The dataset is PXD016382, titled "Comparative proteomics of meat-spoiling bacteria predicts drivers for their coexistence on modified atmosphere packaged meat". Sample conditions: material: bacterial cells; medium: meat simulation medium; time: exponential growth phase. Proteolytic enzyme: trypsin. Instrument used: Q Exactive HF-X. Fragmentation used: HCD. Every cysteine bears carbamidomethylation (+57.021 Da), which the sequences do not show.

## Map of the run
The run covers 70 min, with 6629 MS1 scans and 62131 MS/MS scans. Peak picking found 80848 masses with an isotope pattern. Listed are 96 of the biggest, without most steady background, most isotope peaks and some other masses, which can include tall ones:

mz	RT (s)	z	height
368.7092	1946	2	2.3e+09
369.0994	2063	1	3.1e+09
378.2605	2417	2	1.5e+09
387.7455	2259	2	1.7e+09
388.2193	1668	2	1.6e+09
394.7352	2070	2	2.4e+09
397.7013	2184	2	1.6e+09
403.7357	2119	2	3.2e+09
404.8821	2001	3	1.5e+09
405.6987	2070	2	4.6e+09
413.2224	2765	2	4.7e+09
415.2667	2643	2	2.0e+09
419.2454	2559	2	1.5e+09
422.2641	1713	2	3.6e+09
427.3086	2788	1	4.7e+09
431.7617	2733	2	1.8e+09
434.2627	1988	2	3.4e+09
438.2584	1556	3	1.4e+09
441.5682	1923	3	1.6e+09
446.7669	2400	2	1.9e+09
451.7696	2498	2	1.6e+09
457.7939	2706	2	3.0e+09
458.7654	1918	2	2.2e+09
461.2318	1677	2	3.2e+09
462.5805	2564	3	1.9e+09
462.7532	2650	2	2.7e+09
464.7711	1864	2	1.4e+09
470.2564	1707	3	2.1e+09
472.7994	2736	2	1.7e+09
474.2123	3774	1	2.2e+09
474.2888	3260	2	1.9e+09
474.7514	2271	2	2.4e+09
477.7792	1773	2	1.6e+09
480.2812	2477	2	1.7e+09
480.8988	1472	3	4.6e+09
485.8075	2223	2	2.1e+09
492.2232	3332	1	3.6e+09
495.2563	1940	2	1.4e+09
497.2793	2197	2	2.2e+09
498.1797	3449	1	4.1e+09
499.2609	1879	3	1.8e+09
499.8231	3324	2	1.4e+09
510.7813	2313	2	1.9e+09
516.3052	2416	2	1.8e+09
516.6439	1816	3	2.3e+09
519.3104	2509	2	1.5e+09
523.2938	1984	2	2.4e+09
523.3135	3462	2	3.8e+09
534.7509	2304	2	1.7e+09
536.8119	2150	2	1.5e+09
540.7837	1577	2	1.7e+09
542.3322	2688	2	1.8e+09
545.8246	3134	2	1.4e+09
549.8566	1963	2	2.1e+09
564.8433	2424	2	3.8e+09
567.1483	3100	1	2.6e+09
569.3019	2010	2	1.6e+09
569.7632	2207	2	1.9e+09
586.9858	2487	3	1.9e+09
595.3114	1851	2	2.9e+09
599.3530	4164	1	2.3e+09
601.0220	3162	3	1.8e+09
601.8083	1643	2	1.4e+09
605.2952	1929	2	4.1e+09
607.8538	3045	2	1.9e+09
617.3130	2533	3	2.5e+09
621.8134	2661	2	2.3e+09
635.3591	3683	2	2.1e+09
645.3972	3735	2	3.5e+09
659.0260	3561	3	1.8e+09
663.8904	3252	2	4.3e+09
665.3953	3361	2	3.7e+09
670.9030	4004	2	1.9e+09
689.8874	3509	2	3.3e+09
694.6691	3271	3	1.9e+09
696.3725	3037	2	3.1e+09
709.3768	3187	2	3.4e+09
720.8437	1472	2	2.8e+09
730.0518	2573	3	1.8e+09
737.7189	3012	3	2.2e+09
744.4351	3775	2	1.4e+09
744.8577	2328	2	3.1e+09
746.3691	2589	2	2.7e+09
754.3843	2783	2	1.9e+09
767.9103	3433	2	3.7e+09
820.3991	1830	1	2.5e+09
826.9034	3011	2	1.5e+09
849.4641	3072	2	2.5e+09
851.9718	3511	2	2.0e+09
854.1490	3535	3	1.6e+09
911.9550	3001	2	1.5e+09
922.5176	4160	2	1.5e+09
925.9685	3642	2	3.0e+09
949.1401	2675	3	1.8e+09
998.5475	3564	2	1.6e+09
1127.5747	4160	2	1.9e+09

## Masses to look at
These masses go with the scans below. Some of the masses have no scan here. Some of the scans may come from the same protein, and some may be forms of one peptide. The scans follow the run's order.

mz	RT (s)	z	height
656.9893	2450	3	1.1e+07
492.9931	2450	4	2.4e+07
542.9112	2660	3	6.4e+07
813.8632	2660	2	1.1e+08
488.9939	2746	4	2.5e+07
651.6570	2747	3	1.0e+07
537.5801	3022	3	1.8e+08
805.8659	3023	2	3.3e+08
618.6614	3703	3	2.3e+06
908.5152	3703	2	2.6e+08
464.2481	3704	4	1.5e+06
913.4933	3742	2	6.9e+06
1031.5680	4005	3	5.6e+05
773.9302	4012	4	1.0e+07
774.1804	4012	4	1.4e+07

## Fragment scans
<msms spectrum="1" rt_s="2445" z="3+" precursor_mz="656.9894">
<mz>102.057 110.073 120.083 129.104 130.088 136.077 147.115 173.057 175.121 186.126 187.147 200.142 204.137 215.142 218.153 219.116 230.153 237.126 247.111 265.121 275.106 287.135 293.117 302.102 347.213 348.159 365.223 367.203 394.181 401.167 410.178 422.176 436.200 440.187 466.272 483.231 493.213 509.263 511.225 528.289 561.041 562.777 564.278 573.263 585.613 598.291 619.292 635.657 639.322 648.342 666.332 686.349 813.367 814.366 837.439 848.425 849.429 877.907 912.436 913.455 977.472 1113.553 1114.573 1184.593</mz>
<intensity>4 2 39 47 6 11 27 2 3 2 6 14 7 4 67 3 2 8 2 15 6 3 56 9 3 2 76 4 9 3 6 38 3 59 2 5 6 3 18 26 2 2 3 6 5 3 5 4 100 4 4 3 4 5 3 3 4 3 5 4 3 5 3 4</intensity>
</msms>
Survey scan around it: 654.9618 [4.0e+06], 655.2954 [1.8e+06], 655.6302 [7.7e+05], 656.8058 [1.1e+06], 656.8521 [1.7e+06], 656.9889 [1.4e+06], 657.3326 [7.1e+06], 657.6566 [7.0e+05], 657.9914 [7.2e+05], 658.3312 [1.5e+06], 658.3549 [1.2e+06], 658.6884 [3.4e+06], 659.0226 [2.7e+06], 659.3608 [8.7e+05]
Peptide call: LTKDDNSAFGAYLHM[Oxidation]GGR
Confidence: 90%
Competing matches: none
From: Elongation factor Ts (tsf, A0AAW9JZS4)
Fragment ions: y1 +R = 175.121, y4 +M[Oxidation]GG = 436.200, y5 +H = 573.263, y5²⁺ = 287.135, y6 +L = 686.349, y9 +GAY = 977.472, y10²⁺ +F = 562.777, y11²⁺ +A = 598.291, y16²⁺ = 877.907, y17³⁺ +T = 619.292, b2 +LT = 215.142, y5-CH4SO = 509.263, a2 = 187.147, prec-CH4SO³⁺ = 635.657, immonium H = 110.073, immonium F = 120.083, immonium Y = 136.077
Further peaks fit a co-eluting peptide: KAFEEIEVYGK [z=2] - y1 = 147.115, b2 = 200.142, y2 = 204.137, b3 = 347.213, y3 = 367.203, y4 = 466.272, y7 = 837.439, y9 = 1113.553, y10 = 1184.593

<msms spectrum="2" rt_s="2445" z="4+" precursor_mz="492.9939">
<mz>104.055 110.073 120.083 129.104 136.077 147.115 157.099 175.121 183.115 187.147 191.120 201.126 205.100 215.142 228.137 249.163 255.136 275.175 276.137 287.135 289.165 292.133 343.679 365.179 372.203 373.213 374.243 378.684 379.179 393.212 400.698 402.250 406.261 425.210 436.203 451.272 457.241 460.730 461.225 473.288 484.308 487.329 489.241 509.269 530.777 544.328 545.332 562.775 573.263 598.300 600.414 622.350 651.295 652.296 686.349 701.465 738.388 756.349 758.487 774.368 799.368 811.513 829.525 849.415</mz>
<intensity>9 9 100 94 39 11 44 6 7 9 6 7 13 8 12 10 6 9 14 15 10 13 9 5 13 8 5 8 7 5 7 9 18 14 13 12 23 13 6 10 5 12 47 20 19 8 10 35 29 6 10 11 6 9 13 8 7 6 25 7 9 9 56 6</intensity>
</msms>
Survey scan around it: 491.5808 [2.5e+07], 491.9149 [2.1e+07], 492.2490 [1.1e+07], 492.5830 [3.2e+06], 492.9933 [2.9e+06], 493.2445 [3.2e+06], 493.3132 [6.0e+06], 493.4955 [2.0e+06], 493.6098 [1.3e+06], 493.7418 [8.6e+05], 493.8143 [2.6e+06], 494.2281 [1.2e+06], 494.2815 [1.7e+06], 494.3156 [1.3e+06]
Same neutral mass as scan 1, at another charge and at about the same time. Shared peaks include that scan's b2, y1, y4, y5, y5²⁺, y6, y10²⁺ and y11²⁺.
Peptide call: LTKDDNSAFGAYLHM[Oxidation]GGR
Confidence: 99%
Competing matches: none
From: Elongation factor Ts (tsf, A0AAW9JZS4)
Fragment ions: y1 +R = 175.121, y3 +GG = 289.165, y4 +M[Oxidation] = 436.203, y5 +H = 573.263, y5²⁺ = 287.135, y6 +L = 686.349, y6²⁺ = 343.679, y7 +Y = 849.415, y7²⁺ = 425.210, y8²⁺ +A = 460.730, y9²⁺ +G = 489.241, y10²⁺ +F = 562.775, y11²⁺ +A = 598.300, y14²⁺ +DNS = 756.349, b2 +LT = 215.142, b7 = 774.368, y4-CH4SO = 372.203, y5-CH4SO²⁺ = 255.136, y6-CH4SO = 622.350, y7-CH4SO²⁺ = 393.212, y9-CH4SO²⁺ = 457.241, y10-CH4SO²⁺ = 530.777, b7-H2O²⁺ = 378.684, b7-NH3²⁺ = 379.179, a2 = 187.147, int(FG) = 205.100, int(AFG) = 276.137, int(GAY) = 292.133, immonium M = 104.055, immonium H = 110.073, immonium F = 120.083, immonium Y = 136.077
Further peaks fit a co-eluting peptide: HEQNAAFMAAGIGR [z=3] - y4 = 402.250, y5 = 473.288, y6 = 544.328, b6 = 651.295

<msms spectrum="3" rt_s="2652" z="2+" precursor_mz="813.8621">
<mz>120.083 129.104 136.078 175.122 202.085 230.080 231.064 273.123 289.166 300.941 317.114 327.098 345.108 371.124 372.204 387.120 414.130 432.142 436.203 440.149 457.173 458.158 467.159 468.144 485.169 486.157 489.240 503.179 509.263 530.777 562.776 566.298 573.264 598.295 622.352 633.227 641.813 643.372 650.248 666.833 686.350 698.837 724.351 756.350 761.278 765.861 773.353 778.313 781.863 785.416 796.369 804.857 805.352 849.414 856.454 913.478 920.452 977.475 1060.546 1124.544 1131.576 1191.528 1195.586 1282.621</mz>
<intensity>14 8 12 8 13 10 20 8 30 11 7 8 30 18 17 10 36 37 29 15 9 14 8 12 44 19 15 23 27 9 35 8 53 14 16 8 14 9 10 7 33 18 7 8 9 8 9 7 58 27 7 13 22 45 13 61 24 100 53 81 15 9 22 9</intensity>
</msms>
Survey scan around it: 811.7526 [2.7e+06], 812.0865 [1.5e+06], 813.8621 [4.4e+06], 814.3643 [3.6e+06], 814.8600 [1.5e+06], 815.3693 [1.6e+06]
Relative to scan 1, the neutral mass is about 342.24 Da lighter. The peaks in common include that scan's y1, y4, y5, y6, y9, y10²⁺ and y11²⁺.
Peptide call: DDNSAFGAYLHM[Oxidation]GGR
Confidence: 99%
Competing matches: none
From: Elongation factor Ts (tsf, A0AAW9JZS4)
Fragment ions: y1 +R = 175.122, y3 +GG = 289.166, y4 +M[Oxidation] = 436.203, y5 +H = 573.264, y6 +L = 686.350, y7 +Y = 849.414, y8 +A = 920.452, y9 +G = 977.475, y9²⁺ = 489.240, y10 +F = 1124.544, y10²⁺ = 562.776, y11 +A = 1195.586, y11²⁺ = 598.295, y12 +S = 1282.621, y12²⁺ = 641.813, y13²⁺ +N = 698.837, y14²⁺ +D = 756.350, b2 +DD = 231.064, b3 +N = 345.108, b4 +S = 432.142, b5 +A = 503.179, b6 +F = 650.248, b8 +GA = 778.313, b11 +YLH = 1191.528, y4-CH4SO = 372.204, y5-CH4SO = 509.263, y6-CH4SO = 622.352, y7-CH4SO = 785.416, y8-CH4SO = 856.454, y9-CH4SO = 913.478, y10-CH4SO = 1060.546, y10-CH4SO²⁺ = 530.777, y11-CH4SO²⁺ = 566.298, y13-CH4SO²⁺ = 666.833, y14-CH4SO²⁺ = 724.351, b3-H2O = 327.098, b4-H2O = 414.130, b5-H2O = 485.169, b5-NH3 = 486.157, b6-NH3 = 633.227, b8-NH3 = 761.278, a3 = 317.114, prec-CH4SO²⁺ = 781.863, prec-H2O²⁺ = 804.857, prec-NH3²⁺ = 805.352, int(NS) = 202.085, int(DN) = 230.080, int(NSA) = 273.123, immonium F = 120.083, immonium Y = 136.078

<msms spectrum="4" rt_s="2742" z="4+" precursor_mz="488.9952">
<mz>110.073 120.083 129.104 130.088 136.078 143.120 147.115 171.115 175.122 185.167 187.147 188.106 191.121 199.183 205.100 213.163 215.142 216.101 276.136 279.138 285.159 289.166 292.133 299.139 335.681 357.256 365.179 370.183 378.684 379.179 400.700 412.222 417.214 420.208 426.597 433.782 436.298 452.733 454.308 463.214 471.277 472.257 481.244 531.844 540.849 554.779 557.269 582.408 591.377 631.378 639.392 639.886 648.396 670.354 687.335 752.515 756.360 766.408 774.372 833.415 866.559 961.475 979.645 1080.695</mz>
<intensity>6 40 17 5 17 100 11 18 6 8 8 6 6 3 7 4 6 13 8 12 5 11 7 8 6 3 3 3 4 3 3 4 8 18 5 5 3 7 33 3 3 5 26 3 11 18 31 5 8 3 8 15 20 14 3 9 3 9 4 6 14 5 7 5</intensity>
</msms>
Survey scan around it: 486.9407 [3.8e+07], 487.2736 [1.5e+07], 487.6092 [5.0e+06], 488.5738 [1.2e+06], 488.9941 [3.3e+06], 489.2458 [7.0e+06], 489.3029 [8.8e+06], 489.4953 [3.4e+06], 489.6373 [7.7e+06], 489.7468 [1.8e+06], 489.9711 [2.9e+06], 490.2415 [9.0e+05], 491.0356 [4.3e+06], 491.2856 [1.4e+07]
Compared with scan 1, the neutral mass is about 15.99 Da lighter. Shared peaks include scan 1's b2 and y1. Shifted by that mass, divided by the ion's charge: scan 1's y4 to 420.208, y5 to 557.269, y5²⁺ to 279.138, y6 to 670.354, y9 to 961.475.
Peptide call: LTKDDNSAFGAYLHMGGR
Confidence: 99%
Competing matches: none
From: Elongation factor Ts (tsf, A0AAW9JZS4)
Fragment ions: y1 +R = 175.122, y3 +GG = 289.166, y4 +M = 420.208, y5 +H = 557.269, y5²⁺ = 279.138, y6 +L = 670.354, y6²⁺ = 335.681, y7 +Y = 833.415, y7²⁺ = 417.214, y8²⁺ +A = 452.733, y9 +G = 961.475, y9²⁺ = 481.244, y10²⁺ +F = 554.779, b2 +LT = 215.142, b6 = 687.335, b7 +S = 774.372, b7-H2O = 756.360, b7-H2O²⁺ = 378.684, b7-NH3²⁺ = 379.179, a2 = 187.147, int(AFG) = 276.136, int(GAY) = 292.133, immonium H = 110.073, immonium F = 120.083, immonium Y = 136.078

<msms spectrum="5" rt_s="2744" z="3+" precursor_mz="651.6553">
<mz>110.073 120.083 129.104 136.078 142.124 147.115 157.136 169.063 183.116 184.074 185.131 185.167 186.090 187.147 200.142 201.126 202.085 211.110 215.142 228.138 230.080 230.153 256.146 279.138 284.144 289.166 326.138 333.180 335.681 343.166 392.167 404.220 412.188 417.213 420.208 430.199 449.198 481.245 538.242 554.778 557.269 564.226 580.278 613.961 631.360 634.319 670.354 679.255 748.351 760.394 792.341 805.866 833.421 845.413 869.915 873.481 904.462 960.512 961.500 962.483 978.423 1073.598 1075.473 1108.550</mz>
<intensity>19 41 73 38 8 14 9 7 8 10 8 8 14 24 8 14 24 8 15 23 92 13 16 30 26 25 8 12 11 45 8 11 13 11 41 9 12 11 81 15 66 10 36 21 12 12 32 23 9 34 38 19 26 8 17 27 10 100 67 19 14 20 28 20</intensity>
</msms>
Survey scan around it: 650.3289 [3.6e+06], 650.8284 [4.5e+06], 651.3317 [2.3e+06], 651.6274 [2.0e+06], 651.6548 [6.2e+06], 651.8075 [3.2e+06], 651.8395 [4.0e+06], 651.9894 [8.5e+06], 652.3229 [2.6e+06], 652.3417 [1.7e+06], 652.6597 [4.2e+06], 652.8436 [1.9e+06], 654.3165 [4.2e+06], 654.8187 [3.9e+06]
The same neutral mass as scan 4, at another charge and at about the same time. Shared peaks include scan 4's y5, y5²⁺, y6, y6²⁺, y7, y7²⁺, y9²⁺ and y10²⁺.
Peptide call: LTKDDNSAFGAYLHMGGR
Confidence: 99%
Competing matches: none
From: Elongation factor Ts (tsf, A0AAW9JZS4)
Fragment ions: y3 +GGR = 289.166, y4 +M = 420.208, y5 +H = 557.269, y5²⁺ = 279.138, y6 +L = 670.354, y6²⁺ = 335.681, y7 +Y = 833.421, y7²⁺ = 417.213, y8 +A = 904.462, y9²⁺ +G = 481.245, y10 +F = 1108.550, y10²⁺ = 554.778, y14²⁺ = 748.351, y15²⁺ +D = 805.866, y16²⁺ +K = 869.915, y16³⁺ = 580.278, y17³⁺ +T = 613.961, b2 +LT = 215.142, b8 = 845.413, a2 = 187.147, immonium H = 110.073, immonium F = 120.083, immonium Y = 136.078

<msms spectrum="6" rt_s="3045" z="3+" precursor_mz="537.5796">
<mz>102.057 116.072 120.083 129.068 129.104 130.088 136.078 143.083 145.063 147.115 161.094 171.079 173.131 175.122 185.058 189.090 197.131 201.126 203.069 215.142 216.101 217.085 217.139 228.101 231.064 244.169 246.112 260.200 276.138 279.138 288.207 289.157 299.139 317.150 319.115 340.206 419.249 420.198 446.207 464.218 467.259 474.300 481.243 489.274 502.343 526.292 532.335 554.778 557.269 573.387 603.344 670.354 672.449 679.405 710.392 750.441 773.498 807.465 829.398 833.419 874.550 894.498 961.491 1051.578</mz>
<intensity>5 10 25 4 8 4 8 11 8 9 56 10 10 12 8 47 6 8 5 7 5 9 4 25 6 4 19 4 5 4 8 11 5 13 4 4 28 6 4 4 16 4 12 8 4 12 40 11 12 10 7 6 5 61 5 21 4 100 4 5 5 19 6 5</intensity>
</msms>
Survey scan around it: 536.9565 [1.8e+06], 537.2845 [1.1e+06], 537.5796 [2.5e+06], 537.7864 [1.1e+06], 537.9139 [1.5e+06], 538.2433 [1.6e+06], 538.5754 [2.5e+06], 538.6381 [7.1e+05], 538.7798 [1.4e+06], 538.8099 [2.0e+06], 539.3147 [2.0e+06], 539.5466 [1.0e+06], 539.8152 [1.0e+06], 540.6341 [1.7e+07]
Compared with scan 3, the neutral mass is about 15.99 Da lighter. Recurring here: scan 3's b2 and y1. Moved by the same mass, divided by the ion's charge: that scan's y5 to 557.269, y6 to 670.354, y7 to 833.419, y9²⁺ to 481.243, y10²⁺ to 554.778.
Peptide call: DDNSAFGAYLHMGGR
Confidence: 90%
Competing matches: none
From: Elongation factor Ts (tsf, A0AAW9JZS4)
Fragment ions: y1 +R = 175.122, y5 = 557.269, y5²⁺ = 279.138, y6 +L = 670.354, y7 +Y = 833.419, y9²⁺ +GA = 481.243, y10²⁺ +F = 554.778, b2 +DD = 231.064, a2 = 203.069, immonium F = 120.083, immonium Y = 136.078

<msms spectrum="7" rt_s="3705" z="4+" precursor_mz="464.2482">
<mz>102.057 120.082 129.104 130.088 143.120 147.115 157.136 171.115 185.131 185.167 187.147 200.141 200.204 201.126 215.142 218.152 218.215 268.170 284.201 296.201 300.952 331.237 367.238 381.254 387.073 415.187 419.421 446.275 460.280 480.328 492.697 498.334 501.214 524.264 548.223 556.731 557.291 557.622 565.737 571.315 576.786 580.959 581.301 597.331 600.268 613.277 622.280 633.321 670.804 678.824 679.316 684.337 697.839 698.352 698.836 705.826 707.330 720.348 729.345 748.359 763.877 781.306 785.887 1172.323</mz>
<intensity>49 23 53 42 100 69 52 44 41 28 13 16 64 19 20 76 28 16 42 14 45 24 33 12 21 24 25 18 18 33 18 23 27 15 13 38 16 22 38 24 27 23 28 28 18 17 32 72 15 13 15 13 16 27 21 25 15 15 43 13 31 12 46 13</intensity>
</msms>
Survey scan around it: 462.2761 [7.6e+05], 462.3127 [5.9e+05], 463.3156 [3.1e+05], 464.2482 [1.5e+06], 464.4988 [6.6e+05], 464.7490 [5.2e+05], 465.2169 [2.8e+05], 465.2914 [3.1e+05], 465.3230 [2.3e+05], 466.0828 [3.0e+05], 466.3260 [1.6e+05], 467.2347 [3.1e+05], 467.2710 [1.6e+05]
Peptide call: IAVLTLIEGTTDEEIAK + a calcium ion in place of two protons (+37.947 Da) (site open)
Confidence: 90%
Competing matches: none
From: Elongation factor Ts (tsf, A0AAW9JZS4)
Fragment ions: y1 +K = 147.115, y2 +A = 218.152, y3 +I = 331.237, y4 +E = 460.280, y9²⁺ = 501.214, y10²⁺ +E = 565.737, y11²⁺ +I = 622.280, y12²⁺ +L = 678.824, y13²⁺ +T = 729.345, y14²⁺ +L = 785.887, b2 +IA = 185.131, b3 +V = 284.201, b5 +LT = 498.334, y1-H2O = 129.104, y1-NH3 = 130.088, y2-H2O = 200.141, y2-NH3 = 201.126, y5-H2O = 571.315, y9-NH3²⁺ = 492.697, y10-H2O²⁺ = 556.731, y11-H2O²⁺ = 613.277, y13-H2O²⁺ = 720.348, b5-H2O = 480.328, a2 = 157.136, immonium E = 102.057

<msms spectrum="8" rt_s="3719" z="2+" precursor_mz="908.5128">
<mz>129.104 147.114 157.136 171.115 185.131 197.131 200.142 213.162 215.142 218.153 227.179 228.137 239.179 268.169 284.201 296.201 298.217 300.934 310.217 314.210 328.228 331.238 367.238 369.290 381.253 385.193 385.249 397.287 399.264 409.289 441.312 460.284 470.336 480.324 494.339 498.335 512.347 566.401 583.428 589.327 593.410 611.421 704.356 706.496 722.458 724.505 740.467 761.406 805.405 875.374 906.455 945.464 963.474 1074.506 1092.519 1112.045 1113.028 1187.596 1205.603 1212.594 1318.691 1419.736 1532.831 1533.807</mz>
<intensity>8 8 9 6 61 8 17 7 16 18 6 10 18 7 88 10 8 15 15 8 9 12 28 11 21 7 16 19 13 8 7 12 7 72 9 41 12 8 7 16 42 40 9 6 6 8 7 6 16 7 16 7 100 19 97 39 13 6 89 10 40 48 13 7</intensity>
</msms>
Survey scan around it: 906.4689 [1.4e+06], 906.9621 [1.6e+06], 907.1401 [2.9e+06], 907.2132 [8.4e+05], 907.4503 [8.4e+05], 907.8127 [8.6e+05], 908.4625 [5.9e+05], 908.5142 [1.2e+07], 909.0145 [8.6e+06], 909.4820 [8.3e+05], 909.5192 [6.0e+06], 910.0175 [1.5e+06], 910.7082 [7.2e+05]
Compared with scan 7, this peptide measures about 37.95 Da lighter. Recurring here: that scan's b2, b3, b5, y1, y2, y3 and y4.
Peptide call: IAVLTLIEGTTDEEIAK
Confidence: 99%
Competing matches: none
From: Elongation factor Ts (tsf, A0AAW9JZS4)
Fragment ions: y1 +K = 147.114, y2 +A = 218.153, y3 +I = 331.238, y4 +E = 460.284, y5 +E = 589.327, y6 +D = 704.356, y7 +T = 805.405, y8 +T = 906.455, y9 +G = 963.474, y10 +E = 1092.519, y11 +I = 1205.603, y12 +L = 1318.691, y13 +T = 1419.736, y14 +L = 1532.831, b2 +IA = 185.131, b3 +V = 284.201, b4 +L = 397.287, b5 +T = 498.335, b6 +L = 611.421, b7 +I = 724.505, y1-H2O = 129.104, y2-H2O = 200.142, y3-NH3 = 314.210, y9-H2O = 945.464, y10-H2O = 1074.506, y11-H2O = 1187.596, b5-H2O = 480.324, b6-H2O = 593.410, b7-H2O = 706.496, a2 = 157.136, a4 = 369.290, a5 = 470.336, a6 = 583.428, int(AV) = 171.115, int(LT-H2O) = 197.131, int(VL) = 213.162, int(LT) = 215.142, int(LI) = 227.179, int(LTL-H2O) = 310.217, int(LTL) = 328.228, int(AVLT) = 385.249, int(LTLI) = 441.312

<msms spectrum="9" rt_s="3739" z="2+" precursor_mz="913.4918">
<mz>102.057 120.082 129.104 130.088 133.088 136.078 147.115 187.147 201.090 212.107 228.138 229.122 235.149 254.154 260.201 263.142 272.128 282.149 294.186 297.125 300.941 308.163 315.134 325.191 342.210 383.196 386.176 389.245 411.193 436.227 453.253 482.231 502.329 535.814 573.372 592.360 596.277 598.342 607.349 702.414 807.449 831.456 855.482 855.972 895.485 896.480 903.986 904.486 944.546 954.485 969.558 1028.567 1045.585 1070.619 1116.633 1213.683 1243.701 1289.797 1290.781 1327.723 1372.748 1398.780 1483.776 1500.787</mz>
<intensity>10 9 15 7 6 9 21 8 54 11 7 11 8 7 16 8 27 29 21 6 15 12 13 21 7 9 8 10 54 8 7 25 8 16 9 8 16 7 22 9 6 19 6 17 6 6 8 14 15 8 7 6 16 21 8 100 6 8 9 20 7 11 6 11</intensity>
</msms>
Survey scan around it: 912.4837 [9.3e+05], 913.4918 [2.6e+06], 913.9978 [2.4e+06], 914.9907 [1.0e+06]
Peptide call: QVAEANPATLEEALEIK
Confidence: 99%
Competing matches: none
From: Elongation factor Ts (tsf, A0AAW9JZS4)
Fragment ions: y1 +K = 147.115, y2 +I = 260.201, y3 +E = 389.245, y4 +L = 502.329, y5 +A = 573.372, y6 +E = 702.414, y7 +E = 831.456, y8 +L = 944.546, y9 +T = 1045.585, y10 +A = 1116.633, y11 +P = 1213.683, y11²⁺ = 607.349, y12 +N = 1327.723, y13 +A = 1398.780, b2 +QV = 228.138, y1-H2O = 129.104, y1-NH3 = 130.088, y9-NH3 = 1028.567, y11-H2O²⁺ = 598.342, b3-NH3 = 282.149, b4-NH3 = 411.193, b5-NH3 = 482.231, b6-NH3 = 596.277, prec-H2O²⁺ = 904.486, int(AE) = 201.090, int(NP) = 212.107, int(AEA) = 272.128, int(EAN-H2O) = 297.125, int(EAN) = 315.134, int(AEAN) = 386.176, immonium E = 102.057

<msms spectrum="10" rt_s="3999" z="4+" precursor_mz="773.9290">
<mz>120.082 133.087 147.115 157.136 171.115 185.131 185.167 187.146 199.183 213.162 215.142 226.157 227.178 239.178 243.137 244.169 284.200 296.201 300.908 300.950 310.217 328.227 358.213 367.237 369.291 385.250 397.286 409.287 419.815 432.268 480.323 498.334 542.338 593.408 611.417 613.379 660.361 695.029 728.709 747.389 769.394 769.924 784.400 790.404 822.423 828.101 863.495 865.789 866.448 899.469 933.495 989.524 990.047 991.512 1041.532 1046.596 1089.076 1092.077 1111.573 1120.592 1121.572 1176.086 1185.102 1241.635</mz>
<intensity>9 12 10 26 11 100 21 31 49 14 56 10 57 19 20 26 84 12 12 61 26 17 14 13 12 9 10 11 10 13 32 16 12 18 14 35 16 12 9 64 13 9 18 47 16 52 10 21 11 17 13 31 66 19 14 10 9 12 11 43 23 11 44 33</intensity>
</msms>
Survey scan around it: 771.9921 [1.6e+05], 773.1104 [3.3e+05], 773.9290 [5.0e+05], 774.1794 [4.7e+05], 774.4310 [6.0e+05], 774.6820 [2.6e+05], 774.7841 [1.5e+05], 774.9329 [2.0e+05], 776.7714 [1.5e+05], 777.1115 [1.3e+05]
Against scan 8, the neutral mass is about 1276.68 Da heavier. Recurring here: that scan's b2, b3, b4, b5, b6 and y1.
Peptide call: IAVLTLIEGTTDEEIAKDVAM[Oxidation]HIAAINPK
Confidence: 99%
Competing matches: none
From: Elongation factor Ts (tsf, A0AAW9JZS4)
Fragment ions: y1 +K = 147.115, y2 +P = 244.169, y3 +N = 358.213, y5 +AI = 542.338, y6 +A = 613.379, y8²⁺ +HI = 432.268, y17²⁺ = 933.495, y19²⁺ +TD = 1041.532, y20²⁺ +T = 1092.077, y21²⁺ +G = 1120.592, y21³⁺ = 747.389, y22²⁺ +E = 1185.102, y22³⁺ = 790.404, y23²⁺ +I = 1241.635, y23³⁺ = 828.101, y24³⁺ +L = 865.789, y25³⁺ +T = 899.469, b2 +IA = 185.131, b3 +V = 284.200, b4 +L = 397.286, b5 +T = 498.334, b6 +L = 611.417, y2-H2O = 226.157, y21-H2O²⁺ = 1111.573, y22-H2O²⁺ = 1176.086, b5-H2O = 480.323, b6-H2O = 593.408, a2 = 157.136, a4 = 369.291, int(AV) = 171.115, int(VL-CO) = 185.167, int(LT-CO) = 187.146, int(LI-CO) = 199.183, int(VL) = 213.162, int(LT) = 215.142, int(LI) = 227.178, int(IE) = 243.137, int(LTL-H2O) = 310.217, int(LTL) = 328.227, int(AVLT) = 385.250

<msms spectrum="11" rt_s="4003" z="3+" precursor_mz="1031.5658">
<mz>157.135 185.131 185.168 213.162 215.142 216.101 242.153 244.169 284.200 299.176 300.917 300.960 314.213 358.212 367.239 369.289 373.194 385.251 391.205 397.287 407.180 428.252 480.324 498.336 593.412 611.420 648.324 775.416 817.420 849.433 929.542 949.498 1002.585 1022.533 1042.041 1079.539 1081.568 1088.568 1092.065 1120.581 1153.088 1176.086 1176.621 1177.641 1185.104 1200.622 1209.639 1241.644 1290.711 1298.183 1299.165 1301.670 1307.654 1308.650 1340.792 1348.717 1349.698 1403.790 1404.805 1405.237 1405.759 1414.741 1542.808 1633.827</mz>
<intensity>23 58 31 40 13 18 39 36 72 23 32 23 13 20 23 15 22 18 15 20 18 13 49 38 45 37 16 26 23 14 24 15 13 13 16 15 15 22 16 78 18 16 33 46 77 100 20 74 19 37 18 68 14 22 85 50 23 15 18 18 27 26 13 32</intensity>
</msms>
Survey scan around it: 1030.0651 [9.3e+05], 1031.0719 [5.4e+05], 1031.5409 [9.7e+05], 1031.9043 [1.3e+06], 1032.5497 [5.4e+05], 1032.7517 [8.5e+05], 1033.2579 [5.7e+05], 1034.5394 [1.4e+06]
The same neutral mass as scan 10, in a different charge state and at about the same time. Shared peaks include scan 10's b5, b6, y2, y3, y20²⁺, y21²⁺, y22²⁺ and y23²⁺.
Peptide call: IAVLTLIEGTTDEEIAKDVAM[Oxidation]HIAAINPK
Confidence: 90%
Competing matches: none
From: Elongation factor Ts (tsf, A0AAW9JZS4)
Fragment ions: y2 +PK = 244.169, y3 +N = 358.212, y20²⁺ = 1092.065, y21²⁺ +G = 1120.581, y22²⁺ +E = 1185.104, y23²⁺ +I = 1241.644, y24²⁺ +L = 1298.183, y25²⁺ +T = 1348.717, y26²⁺ +L = 1405.237, b2 +IA = 185.131, b3 +V = 284.200, b4 +L = 397.287, b5 +T = 498.336, b6 +L = 611.420, y13-H2O = 1405.759, y22-H2O²⁺ = 1176.086, y23-CH4SO²⁺ = 1209.639, b5-H2O = 480.324, b6-H2O = 593.412, a2 = 157.135, a4 = 369.289, int(VL-CO) = 185.168, int(VL) = 213.162, int(LT) = 215.142, int(AIN) = 299.176, int(VLT) = 314.213, int(AVLT) = 385.251, int(IAKD) = 428.252

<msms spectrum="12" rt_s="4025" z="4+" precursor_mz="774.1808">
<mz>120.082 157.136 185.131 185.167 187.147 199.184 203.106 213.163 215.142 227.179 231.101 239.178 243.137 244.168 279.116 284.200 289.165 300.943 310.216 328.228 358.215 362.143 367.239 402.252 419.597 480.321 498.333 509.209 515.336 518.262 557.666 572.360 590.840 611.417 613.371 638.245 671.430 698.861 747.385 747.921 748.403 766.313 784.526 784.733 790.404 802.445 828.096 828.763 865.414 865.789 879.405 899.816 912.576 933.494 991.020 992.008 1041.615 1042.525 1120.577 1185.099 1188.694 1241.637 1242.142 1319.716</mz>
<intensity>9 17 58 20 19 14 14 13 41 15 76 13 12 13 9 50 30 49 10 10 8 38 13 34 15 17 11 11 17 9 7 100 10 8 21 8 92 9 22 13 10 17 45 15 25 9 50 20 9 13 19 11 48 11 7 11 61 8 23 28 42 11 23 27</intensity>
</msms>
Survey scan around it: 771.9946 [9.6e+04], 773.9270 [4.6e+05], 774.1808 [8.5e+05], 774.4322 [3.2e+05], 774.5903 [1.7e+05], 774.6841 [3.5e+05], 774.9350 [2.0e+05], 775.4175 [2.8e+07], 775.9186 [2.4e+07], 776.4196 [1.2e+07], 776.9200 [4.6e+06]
Peptide call: IAVLTLIEGTTDEEIAKDVAM[Oxidation]HIAAINPK selected as M+1
Confidence: 90%
Competing matches: none
From: Elongation factor Ts (tsf, A0AAW9JZS4)
Fragment ions: y2 +PK = 244.168, y3 +N = 358.215, y6 +AAI = 613.371, y11²⁺ = 590.840, y14²⁺ +AKD = 747.921, y17²⁺ +EEI = 933.494, y18²⁺ +D = 991.020, y21²⁺ +GTT = 1120.577, y21³⁺ = 747.385, y22²⁺ +E = 1185.099, y22³⁺ = 790.404, y23²⁺ +I = 1241.637, y23³⁺ = 828.096, y24³⁺ +L = 865.789, b2 +IA = 185.131, b3 +V = 284.200, b5 +LT = 498.333, b6 +L = 611.417, b5-H2O = 480.321, a2 = 157.136, int(LTL-H2O) = 310.216, int(LTL) = 328.228, y23²⁺ 13C = 1242.142

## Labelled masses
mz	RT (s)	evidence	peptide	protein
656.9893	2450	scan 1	LTKDDNSAFGAYLHM[Oxidation]GGR	tsf
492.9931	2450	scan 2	LTKDDNSAFGAYLHM[Oxidation]GGR	tsf
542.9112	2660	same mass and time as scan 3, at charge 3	DDNSAFGAYLHM[Oxidation]GGR	tsf
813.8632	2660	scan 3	DDNSAFGAYLHM[Oxidation]GGR	tsf
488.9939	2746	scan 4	LTKDDNSAFGAYLHMGGR	tsf
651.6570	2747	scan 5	LTKDDNSAFGAYLHMGGR	tsf
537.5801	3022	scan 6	DDNSAFGAYLHMGGR	tsf
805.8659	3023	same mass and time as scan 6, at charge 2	DDNSAFGAYLHMGGR	tsf
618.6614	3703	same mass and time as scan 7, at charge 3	IAVLTLIEGTTDEEIAK plus a calcium ion in place of two protons (+37.947 Da), site not determined	tsf
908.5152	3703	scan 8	IAVLTLIEGTTDEEIAK	tsf
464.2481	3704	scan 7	IAVLTLIEGTTDEEIAK and a calcium ion in place of two protons (+37.947 Da), position not fixed by the fragments	tsf
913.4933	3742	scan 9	QVAEANPATLEEALEIK	tsf
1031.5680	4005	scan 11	IAVLTLIEGTTDEEIAKDVAM[Oxidation]HIAAINPK	tsf
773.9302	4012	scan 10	IAVLTLIEGTTDEEIAKDVAM[Oxidation]HIAAINPK	tsf
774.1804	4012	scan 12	IAVLTLIEGTTDEEIAKDVAM[Oxidation]HIAAINPK selected as M+1	tsf

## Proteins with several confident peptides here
- Scans 1, 2, 3, 4, 5, 6, 7, 8, 9, 10, 11 and 12: 5 peptides of Elongation factor Ts (tsf, A0AAW9JZS4). These scans cover residues 99-115 and 144-190 of its 293 residues.